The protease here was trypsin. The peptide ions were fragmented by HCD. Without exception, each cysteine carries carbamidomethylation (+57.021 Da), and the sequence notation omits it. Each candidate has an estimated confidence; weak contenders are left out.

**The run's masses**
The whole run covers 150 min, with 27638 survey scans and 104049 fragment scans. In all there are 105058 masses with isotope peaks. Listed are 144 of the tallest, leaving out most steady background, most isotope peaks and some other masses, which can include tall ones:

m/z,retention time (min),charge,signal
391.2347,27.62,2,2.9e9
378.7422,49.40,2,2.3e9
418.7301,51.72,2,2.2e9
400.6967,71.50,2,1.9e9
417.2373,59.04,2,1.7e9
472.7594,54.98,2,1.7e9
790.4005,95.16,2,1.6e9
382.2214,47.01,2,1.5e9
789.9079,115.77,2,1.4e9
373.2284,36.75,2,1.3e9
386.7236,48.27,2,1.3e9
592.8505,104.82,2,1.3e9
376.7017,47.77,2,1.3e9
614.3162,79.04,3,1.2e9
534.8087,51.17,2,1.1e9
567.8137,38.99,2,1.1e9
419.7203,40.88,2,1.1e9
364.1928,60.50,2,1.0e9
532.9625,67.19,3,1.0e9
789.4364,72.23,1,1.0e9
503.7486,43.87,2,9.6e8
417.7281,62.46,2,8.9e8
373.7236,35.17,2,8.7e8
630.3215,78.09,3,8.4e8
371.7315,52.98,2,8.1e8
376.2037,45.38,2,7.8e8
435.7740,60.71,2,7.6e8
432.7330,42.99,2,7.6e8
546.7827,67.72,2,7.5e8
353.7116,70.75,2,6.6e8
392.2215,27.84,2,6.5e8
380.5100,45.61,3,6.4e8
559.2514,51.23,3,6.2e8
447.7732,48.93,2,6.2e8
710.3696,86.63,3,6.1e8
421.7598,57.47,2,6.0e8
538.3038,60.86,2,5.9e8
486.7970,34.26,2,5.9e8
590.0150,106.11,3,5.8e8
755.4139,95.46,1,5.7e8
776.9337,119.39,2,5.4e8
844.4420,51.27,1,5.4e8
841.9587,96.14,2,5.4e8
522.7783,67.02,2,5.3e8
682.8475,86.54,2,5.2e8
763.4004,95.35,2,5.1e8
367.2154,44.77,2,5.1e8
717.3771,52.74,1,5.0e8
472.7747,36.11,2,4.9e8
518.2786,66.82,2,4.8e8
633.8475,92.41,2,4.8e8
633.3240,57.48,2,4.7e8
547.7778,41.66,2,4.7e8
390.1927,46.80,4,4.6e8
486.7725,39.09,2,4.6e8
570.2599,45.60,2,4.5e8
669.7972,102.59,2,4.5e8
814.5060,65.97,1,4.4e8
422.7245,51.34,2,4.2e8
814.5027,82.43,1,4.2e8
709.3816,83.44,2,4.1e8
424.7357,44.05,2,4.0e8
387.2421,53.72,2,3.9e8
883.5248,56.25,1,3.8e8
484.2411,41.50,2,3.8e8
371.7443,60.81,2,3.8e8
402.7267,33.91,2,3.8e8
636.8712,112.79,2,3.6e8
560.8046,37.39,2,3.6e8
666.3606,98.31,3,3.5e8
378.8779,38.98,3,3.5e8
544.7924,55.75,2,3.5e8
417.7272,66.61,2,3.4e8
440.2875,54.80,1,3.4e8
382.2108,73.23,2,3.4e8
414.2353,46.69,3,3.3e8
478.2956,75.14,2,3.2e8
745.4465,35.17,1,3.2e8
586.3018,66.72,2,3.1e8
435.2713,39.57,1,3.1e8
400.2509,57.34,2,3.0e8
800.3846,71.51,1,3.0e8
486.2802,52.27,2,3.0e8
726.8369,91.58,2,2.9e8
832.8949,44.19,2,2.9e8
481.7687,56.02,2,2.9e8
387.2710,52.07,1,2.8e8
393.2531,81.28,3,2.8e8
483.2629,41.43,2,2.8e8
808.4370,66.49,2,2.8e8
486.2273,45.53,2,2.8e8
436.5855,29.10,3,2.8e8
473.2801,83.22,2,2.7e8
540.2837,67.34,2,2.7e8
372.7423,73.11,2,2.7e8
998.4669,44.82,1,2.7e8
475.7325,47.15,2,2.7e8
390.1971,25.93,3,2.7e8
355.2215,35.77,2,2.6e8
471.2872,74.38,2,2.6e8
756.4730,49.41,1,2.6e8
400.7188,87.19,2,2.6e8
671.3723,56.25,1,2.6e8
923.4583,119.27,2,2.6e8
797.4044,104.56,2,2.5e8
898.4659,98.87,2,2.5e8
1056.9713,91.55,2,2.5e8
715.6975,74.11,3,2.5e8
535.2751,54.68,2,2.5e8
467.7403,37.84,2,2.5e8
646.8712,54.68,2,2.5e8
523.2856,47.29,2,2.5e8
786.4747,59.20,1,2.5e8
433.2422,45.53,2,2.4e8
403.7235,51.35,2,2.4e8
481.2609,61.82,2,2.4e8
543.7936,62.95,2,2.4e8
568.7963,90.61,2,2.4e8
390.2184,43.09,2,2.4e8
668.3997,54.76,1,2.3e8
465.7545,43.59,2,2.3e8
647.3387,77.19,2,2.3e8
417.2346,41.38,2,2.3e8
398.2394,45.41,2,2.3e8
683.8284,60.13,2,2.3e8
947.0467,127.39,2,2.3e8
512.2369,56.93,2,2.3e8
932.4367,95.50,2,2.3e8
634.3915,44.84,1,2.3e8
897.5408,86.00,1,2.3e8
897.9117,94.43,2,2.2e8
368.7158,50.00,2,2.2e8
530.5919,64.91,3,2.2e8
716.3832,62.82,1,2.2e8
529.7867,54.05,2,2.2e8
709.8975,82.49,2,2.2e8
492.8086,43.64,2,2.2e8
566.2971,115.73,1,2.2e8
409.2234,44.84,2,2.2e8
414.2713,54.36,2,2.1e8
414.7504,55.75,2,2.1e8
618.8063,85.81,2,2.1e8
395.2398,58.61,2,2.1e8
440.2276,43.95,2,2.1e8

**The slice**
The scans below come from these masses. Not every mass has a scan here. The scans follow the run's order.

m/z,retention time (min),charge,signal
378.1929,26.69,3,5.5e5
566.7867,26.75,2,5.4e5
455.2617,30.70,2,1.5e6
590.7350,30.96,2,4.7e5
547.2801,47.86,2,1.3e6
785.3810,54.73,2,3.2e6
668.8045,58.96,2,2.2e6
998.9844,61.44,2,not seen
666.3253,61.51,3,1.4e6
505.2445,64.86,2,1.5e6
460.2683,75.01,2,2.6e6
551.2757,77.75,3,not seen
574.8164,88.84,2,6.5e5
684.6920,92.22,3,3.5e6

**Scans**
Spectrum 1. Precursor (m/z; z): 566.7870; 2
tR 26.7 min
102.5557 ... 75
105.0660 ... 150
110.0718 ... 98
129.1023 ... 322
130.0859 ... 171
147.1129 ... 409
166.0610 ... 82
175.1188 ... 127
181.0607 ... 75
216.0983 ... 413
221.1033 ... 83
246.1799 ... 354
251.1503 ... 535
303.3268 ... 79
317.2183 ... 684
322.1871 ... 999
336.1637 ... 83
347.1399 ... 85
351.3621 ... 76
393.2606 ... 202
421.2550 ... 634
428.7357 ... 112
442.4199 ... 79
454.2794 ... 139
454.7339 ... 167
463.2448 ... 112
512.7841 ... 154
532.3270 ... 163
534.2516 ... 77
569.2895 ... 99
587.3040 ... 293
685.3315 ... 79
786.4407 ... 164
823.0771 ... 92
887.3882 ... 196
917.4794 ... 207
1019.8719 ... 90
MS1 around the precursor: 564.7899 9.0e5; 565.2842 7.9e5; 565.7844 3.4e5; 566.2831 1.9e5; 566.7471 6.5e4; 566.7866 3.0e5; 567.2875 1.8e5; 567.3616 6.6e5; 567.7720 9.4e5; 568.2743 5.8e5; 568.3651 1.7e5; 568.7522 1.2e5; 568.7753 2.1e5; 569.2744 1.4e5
Possible sequences:
1. SQMAKPEDVK, probability 99%
What each peak is:
147.1129: y1 +K
246.1799: y2 +V
587.3040: y5 +PED
786.4407: y7 +AK
917.4794: y8 +M
216.0983: b2 +SQ
347.1399: b3 +M
887.3882: b8
129.1023: y1-H2O
130.0859: y1-NH3
569.2895: y5-H2O

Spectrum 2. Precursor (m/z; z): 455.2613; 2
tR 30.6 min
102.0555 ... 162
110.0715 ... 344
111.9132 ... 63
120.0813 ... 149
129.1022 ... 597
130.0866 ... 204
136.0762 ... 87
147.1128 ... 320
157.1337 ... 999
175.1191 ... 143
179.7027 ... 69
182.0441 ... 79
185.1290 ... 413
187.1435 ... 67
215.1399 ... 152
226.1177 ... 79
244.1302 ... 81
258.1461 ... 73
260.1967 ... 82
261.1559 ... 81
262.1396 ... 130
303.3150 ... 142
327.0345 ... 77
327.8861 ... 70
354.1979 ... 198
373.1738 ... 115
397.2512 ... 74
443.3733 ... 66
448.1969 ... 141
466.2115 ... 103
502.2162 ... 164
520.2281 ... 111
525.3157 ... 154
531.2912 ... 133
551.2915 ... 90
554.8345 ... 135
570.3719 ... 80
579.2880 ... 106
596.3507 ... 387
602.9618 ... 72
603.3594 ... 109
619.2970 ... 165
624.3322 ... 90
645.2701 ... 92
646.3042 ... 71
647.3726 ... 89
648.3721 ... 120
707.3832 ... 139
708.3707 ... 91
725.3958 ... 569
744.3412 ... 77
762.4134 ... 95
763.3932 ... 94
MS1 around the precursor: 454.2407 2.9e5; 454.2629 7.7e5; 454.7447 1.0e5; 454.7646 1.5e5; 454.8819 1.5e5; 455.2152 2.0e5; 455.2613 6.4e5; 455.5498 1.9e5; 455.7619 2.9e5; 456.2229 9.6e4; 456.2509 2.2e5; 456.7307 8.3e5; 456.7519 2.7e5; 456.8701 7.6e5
Possible sequences:
1. ALEAGAHIK, probability 90%
What each peak is:
147.1128: y1 +K
260.1967: y2 +I
397.2512: y3 +H
525.3157: y5 +GA
596.3507: y6 +A
725.3958: y7 +E
185.1290: b2 +AL
129.1022: y1-H2O
130.0866: y1-NH3
707.3832: y7-H2O
708.3707: y7-NH3
354.1979: y7-H2O++
157.1337: a2
102.0555: imm. E
110.0715: imm. H

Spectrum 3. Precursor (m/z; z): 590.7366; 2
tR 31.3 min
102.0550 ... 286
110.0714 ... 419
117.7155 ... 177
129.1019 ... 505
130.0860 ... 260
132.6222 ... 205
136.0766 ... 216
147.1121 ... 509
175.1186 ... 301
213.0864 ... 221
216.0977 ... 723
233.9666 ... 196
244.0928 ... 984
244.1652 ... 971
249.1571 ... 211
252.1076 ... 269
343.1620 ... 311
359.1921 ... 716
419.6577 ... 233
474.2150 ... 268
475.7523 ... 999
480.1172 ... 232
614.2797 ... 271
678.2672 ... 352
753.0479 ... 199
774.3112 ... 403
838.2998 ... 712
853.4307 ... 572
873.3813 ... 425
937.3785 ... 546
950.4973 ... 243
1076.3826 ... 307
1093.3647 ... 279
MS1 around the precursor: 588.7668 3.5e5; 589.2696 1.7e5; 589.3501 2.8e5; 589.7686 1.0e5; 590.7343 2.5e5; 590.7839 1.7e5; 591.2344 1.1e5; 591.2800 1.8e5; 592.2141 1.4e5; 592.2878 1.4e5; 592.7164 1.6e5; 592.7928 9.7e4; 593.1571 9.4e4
Possible sequences:
1. NEVCGM(+15.99)DPDK, probability 99%
What each peak is:
147.1121: y1 +K
359.1921: y3 +PD
474.2150: y4 +D
678.2672: y6 +GM(+15.99)
838.2998: y7 +C
419.6577: y7++
937.3785: y8 +V
244.0928: b2 +NE
343.1620: b3 +V
129.1019: y1-H2O
130.0860: y1-NH3
614.2797: y6-CH4SO
774.3112: y7-CH4SO
873.3813: y8-CH4SO
216.0977: a2
213.0864: internal DP
102.0550: imm. E

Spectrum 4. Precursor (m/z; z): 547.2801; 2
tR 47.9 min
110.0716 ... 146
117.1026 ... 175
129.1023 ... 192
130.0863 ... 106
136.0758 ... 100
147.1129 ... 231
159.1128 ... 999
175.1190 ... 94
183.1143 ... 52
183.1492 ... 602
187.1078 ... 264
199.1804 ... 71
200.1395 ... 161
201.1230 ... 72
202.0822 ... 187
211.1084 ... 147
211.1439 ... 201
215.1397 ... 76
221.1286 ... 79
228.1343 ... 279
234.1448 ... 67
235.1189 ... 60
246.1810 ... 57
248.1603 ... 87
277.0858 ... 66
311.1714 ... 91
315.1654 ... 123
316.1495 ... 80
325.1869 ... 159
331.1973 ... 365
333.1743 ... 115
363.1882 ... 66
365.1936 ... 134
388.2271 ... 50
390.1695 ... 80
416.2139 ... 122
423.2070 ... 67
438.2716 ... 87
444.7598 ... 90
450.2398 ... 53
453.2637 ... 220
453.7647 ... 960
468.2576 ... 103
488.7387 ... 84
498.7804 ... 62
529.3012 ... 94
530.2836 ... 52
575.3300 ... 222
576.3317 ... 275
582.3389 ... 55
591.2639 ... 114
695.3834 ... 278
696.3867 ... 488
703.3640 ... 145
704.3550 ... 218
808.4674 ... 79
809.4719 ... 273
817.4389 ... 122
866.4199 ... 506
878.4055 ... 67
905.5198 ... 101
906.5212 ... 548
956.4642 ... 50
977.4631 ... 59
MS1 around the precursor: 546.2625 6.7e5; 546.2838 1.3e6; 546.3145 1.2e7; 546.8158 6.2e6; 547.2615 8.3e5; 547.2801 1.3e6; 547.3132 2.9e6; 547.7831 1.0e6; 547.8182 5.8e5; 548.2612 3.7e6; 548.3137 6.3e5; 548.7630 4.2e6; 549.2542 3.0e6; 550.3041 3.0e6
Possible sequences:
1. VQYGGDEVVK, probability 90%
What each peak is:
147.1129: y1 +K
246.1810: y2 +V
703.3640: y7
866.4199: y8 +Y
228.1343: b2 +VQ
129.1023: y1-H2O
130.0863: y1-NH3
977.4631: y9-NH3
488.7387: y9-H2O++
211.1084: b2-NH3
200.1395: a2
136.0758: imm. Y

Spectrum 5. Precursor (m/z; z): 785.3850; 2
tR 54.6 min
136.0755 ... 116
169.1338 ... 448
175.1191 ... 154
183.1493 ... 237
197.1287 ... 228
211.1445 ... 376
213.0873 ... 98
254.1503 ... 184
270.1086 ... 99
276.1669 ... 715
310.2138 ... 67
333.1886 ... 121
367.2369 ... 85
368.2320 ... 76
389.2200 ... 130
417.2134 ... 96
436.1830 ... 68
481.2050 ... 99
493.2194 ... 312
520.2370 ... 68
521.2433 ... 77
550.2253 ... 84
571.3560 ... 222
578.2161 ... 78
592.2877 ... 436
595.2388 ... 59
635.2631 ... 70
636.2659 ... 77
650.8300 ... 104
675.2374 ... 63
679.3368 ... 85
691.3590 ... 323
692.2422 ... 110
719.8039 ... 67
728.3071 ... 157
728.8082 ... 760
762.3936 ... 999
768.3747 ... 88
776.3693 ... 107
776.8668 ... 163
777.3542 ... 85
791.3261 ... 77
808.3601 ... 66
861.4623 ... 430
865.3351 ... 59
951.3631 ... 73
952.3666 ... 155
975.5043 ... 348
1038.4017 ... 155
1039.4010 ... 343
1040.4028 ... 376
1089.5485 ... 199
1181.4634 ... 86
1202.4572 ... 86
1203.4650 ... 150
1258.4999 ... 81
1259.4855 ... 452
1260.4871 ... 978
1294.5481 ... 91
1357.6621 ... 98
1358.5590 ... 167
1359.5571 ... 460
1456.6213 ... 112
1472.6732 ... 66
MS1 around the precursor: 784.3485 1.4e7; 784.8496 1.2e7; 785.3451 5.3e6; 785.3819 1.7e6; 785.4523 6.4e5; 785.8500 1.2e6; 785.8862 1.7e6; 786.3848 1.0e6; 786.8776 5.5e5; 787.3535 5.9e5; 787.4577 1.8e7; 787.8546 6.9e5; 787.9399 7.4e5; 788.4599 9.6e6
Possible sequences:
1. PDGPNNNVAVVCSAR, probability 90%
What each peak is:
175.1191: y1 +R
333.1886: y3 +SA
493.2194: y4 +C
592.2877: y5 +V
691.3590: y6 +V
762.3936: y7 +A
861.4623: y8 +V
975.5043: y9 +N
1089.5485: y10 +N
650.8300: y12++ +PN
1357.6621: y13 +G
679.3368: y13++
213.0873: b2 +PD
270.1086: b3 +G
481.2050: b5 +PN
808.3601: b8 +NNV
578.2161: b6-NH3
791.3261: b8-NH3
776.3693: precursor-H2O++
776.8668: precursor-NH3++

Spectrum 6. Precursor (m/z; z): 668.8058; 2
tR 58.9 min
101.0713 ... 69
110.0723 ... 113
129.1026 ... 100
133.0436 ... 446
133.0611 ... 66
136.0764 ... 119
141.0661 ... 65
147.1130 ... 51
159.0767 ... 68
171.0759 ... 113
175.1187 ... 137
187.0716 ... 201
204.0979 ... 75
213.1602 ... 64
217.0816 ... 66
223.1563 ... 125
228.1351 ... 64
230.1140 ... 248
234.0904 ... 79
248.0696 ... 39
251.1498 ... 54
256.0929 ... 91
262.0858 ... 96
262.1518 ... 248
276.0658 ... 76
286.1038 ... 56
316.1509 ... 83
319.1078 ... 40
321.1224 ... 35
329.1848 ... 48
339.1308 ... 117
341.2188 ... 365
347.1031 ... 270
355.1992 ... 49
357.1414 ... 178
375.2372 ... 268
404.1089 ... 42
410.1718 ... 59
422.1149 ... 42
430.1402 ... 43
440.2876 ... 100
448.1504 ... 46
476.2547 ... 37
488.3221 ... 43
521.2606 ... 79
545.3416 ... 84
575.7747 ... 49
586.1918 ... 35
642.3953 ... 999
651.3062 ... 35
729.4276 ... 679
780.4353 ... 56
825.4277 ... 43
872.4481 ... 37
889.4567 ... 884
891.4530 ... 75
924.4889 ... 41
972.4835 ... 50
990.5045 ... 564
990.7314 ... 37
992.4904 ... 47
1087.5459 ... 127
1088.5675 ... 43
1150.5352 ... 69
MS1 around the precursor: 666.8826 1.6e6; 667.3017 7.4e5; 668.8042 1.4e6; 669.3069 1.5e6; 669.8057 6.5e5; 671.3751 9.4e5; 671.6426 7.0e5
Possible sequences:
1. ADCTCSPGLLSR, probability 99%
What each peak is:
175.1187: y1 +R
262.1518: y2 +S
375.2372: y3 +L
488.3221: y4 +L
545.3416: y5 +G
642.3953: y6 +P
729.4276: y7 +S
889.4567: y8 +C
990.5045: y9 +T
1150.5352: y10 +C
575.7747: y10++
187.0716: b2 +AD
347.1031: b3 +C
448.1504: b4 +T
430.1402: b4-H2O
159.0767: a2
319.1078: a3
234.0904: internal CT-CO
248.0696: internal CS
262.0858: internal CT
276.0658: internal DC
355.1992: internal SPGL
404.1089: internal CTC-H2O
422.1149: internal CTC
133.0436: imm. C(cam)

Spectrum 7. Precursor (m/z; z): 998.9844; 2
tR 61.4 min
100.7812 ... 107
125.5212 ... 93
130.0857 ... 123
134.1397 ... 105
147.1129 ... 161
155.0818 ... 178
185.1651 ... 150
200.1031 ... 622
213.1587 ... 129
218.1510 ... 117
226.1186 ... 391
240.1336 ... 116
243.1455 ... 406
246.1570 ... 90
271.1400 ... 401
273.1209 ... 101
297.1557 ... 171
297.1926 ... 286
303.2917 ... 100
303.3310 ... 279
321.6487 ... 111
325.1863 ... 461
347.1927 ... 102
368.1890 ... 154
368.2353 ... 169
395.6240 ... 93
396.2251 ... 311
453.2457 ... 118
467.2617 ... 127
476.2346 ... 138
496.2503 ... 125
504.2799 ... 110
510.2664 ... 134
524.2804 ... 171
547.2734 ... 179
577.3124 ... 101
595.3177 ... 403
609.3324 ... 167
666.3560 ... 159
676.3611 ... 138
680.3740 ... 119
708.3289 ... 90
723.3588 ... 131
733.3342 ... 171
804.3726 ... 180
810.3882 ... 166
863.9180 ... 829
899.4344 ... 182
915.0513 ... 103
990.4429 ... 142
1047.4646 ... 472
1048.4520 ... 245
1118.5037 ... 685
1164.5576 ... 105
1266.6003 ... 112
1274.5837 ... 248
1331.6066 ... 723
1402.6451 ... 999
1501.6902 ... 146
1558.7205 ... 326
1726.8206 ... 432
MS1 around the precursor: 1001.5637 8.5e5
Possible sequences:
1. GAAAPAGVAGGVAGGEAGEAEAEK, probability 99%
What each peak is:
147.1129: y1 +K
347.1927: y3 +AE
476.2346: y4 +E
547.2734: y5 +A
733.3342: y7 +GE
804.3726: y8 +A
990.4429: y10 +GE
1047.4646: y11 +G
1118.5037: y12 +A
1274.5837: y14 +GV
1331.6066: y15 +G
1402.6451: y16 +A
1558.7205: y18 +GV
1726.8206: y20 +PA
863.9180: y20++
899.4344: y21++ +A
200.1031: b3 +GAA
271.1400: b4 +A
368.1890: b5 +P
496.2503: b7 +AG
595.3177: b8 +V
666.3560: b9 +A
130.0857: y1-NH3
577.3124: b8-H2O
243.1455: a4
226.1186: internal PAG
240.1336: internal AAP
297.1557: internal APAG
325.1863: internal PAGV
396.2251: internal PAGVA
453.2457: internal PAGVAG

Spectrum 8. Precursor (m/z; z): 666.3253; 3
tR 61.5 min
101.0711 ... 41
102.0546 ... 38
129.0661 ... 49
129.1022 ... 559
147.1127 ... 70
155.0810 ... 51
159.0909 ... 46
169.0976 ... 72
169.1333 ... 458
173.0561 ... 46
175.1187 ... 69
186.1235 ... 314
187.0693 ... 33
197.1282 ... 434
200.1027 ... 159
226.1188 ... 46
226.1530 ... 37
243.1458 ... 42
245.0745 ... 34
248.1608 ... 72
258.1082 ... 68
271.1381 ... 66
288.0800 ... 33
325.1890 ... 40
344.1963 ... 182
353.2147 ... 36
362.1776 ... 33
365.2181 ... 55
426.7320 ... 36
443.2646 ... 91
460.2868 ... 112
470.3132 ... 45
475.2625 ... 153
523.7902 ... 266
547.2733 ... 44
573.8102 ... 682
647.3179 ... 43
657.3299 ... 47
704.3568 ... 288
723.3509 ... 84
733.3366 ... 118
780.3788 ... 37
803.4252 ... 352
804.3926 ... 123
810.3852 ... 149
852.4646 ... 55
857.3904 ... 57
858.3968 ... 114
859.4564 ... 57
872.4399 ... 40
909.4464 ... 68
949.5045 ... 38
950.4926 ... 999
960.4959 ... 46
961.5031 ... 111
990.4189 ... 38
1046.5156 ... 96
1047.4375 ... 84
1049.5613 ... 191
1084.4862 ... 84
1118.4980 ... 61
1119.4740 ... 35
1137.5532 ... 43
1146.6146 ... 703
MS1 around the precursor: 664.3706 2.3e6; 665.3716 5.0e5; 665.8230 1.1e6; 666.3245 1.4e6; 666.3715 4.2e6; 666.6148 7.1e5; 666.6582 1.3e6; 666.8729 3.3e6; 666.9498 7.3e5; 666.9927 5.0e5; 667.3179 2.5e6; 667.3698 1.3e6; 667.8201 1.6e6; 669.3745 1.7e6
Possible sequences:
1. GAAAPAGVAGGVAGGEAGEAEAEK, probability 40%
What each peak is:
147.1127: y1 +K
547.2733: y5
733.3366: y7 +GE
990.4189: y10 +GEA
1118.4980: y12 +AG
647.3179: y23+++
129.0661: b2 +GA
200.1027: b3 +A
271.1381: b4 +A
950.4926: b13
129.1022: y1-H2O
101.0711: a2
243.1458: a4
102.0546: imm. E

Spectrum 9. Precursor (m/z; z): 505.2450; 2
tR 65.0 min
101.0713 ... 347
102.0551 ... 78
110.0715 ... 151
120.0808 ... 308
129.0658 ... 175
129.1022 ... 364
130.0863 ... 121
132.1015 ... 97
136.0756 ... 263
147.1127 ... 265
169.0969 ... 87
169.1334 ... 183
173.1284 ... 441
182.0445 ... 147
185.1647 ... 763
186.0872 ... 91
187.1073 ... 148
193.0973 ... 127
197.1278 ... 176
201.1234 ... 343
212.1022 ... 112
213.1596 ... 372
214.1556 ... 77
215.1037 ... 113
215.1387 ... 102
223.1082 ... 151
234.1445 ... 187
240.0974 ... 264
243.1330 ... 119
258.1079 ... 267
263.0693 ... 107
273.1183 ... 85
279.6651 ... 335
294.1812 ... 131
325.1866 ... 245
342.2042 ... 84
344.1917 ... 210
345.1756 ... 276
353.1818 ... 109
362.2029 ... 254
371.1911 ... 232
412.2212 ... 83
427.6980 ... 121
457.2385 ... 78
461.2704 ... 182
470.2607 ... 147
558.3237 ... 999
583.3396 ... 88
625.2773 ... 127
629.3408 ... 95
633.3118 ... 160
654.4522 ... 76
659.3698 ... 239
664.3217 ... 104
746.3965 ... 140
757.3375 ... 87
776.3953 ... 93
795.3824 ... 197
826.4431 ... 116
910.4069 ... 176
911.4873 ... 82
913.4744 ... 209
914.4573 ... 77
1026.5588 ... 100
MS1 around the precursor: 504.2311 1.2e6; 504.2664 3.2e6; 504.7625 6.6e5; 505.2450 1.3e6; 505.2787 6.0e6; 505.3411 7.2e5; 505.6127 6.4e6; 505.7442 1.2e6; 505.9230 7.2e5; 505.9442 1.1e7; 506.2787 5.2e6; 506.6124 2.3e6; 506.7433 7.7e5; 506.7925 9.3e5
Possible sequences:
1. VDGLSEDFK, probability 90%
What each peak is:
147.1127: y1 +K
294.1812: y2 +F
625.2773: y5 +SED
795.3824: y7 +GL
910.4069: y8 +D
215.1037: b2 +VD
129.1022: y1-H2O
130.0863: y1-NH3
187.1073: a2
102.0551: imm. E
120.0808: imm. F

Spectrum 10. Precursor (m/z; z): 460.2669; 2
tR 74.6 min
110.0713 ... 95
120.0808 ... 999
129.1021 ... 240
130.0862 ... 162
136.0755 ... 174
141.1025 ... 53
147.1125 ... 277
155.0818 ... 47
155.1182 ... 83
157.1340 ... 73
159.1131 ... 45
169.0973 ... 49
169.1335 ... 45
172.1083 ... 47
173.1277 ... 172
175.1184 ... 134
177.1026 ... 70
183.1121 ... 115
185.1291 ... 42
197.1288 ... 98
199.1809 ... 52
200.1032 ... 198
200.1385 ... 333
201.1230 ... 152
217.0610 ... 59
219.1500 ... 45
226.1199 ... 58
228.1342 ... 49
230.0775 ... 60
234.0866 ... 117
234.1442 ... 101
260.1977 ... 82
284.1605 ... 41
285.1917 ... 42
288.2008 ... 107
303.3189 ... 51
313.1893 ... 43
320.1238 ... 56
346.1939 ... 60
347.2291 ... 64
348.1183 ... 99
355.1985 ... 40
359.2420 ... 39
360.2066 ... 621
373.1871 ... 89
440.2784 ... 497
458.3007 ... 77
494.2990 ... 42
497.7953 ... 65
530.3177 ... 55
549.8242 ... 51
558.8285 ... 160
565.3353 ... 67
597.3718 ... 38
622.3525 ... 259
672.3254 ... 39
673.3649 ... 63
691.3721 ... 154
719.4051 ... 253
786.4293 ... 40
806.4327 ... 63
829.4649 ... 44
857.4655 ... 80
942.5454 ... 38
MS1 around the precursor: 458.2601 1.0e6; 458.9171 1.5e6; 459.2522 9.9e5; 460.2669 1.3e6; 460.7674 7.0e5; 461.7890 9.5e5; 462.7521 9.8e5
Possible sequences:
1. LSPGAFLSK, probability 99%
What each peak is:
147.1125: y1 +K
234.1442: y2 +S
347.2291: y3 +L
494.2990: y4 +F
565.3353: y5 +A
622.3525: y6 +G
719.4051: y7 +P
360.2066: y7++
806.4327: y8 +S
201.1230: b2 +LS
355.1985: b4 +PG
129.1021: y1-H2O
130.0862: y1-NH3
183.1121: b2-H2O
173.1277: a2
155.0818: internal PG
226.1199: internal PGA
373.1871: internal PGAF
120.0808: imm. F

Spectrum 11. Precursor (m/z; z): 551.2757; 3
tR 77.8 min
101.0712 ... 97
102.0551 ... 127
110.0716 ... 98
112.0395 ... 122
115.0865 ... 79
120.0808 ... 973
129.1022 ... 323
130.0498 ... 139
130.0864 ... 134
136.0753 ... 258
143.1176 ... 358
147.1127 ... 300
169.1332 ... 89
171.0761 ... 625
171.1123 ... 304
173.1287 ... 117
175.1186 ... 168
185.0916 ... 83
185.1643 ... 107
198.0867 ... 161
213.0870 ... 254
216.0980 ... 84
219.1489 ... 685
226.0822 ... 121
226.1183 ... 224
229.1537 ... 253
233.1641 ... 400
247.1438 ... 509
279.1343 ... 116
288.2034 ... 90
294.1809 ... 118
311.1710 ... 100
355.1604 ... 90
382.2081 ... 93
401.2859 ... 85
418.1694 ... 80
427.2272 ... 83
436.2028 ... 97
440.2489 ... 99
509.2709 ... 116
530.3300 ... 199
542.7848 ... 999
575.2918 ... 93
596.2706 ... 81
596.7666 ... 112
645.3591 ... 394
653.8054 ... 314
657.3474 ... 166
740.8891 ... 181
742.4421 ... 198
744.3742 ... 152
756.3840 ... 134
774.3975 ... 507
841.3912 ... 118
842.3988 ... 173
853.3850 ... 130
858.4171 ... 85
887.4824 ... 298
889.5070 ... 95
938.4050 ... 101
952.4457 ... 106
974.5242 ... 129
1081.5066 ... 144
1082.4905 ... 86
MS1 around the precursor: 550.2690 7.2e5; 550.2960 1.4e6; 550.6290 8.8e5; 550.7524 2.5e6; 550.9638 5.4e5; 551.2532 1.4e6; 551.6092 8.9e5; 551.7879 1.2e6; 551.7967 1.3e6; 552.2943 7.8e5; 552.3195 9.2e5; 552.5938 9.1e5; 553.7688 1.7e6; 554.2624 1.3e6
Possible sequences:
1. FVVPQEVYDHYQK, probability 99%
What each peak is:
147.1127: y1 +K
575.2918: y4 +HYQ
853.3850: y6 +YD
952.4457: y7 +V
1081.5066: y8 +E
653.8054: y10++ +PQ
247.1438: b2 +FV
129.1022: y1-H2O
130.0864: y1-NH3
596.2706: y9-H2O++
596.7666: y9-NH3++
219.1489: a2
355.1604: internal PQE
101.0712: imm. Q
102.0551: imm. E
110.0716: imm. H
120.0808: imm. F
136.0753: imm. Y

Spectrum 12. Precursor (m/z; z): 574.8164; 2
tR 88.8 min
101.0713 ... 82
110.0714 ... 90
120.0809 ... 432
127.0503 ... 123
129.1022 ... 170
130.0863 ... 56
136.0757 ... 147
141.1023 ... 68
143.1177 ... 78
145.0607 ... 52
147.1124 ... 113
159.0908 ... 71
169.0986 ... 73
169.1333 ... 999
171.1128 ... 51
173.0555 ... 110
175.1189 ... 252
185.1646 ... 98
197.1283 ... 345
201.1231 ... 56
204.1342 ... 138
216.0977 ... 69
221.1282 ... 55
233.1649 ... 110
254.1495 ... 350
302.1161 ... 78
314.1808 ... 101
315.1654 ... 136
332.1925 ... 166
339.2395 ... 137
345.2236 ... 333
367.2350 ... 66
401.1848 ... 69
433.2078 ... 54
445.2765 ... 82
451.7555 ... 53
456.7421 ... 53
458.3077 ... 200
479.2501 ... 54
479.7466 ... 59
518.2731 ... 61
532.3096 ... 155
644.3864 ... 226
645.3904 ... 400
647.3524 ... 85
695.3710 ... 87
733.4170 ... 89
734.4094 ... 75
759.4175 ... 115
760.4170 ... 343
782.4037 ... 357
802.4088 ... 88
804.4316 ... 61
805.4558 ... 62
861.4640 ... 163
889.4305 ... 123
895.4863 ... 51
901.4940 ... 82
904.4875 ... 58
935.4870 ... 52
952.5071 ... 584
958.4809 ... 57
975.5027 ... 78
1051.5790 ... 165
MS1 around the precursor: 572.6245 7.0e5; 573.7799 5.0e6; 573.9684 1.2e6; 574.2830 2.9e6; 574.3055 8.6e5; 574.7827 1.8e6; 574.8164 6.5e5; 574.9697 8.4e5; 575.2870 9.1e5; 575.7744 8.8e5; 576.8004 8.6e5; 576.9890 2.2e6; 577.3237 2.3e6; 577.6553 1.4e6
Possible sequences:
1. PVGISYSIQGK, probability 99%
What each peak is:
147.1124: y1 +K
204.1342: y2 +G
332.1925: y3 +Q
445.2765: y4 +I
532.3096: y5 +S
695.3710: y6 +Y
782.4037: y7 +S
895.4863: y8 +I
952.5071: y9 +G
1051.5790: y10 +V
197.1283: b2 +PV
254.1495: b3 +G
367.2350: b4 +I
129.1022: y1-H2O
130.0863: y1-NH3
314.1808: y3-H2O
315.1654: y3-NH3
935.4870: y9-NH3
169.1333: a2
339.2395: a4
143.1177: internal GI-CO
171.1128: internal GI
201.1231: internal IS
101.0713: imm. Q
136.0757: imm. Y

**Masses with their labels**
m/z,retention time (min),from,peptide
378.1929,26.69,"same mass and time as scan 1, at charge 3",SQMAKPEDVK
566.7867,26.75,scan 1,SQMAKPEDVK
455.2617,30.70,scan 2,ALEAGAHIK
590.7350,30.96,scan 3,NEVCGM(+15.99)DPDK
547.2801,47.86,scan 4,VQYGGDEVVK
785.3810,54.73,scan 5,PDGPNNNVAVVCSAR
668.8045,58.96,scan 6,ADCTCSPGLLSR
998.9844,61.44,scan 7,GAAAPAGVAGGVAGGEAGEAEAEK
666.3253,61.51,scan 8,GAAAPAGVAGGVAGGEAGEAEAEK (only a guess)
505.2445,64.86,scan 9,VDGLSEDFK
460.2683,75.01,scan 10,LSPGAFLSK
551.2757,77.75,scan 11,FVVPQEVYDHYQK
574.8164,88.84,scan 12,PVGISYSIQGK
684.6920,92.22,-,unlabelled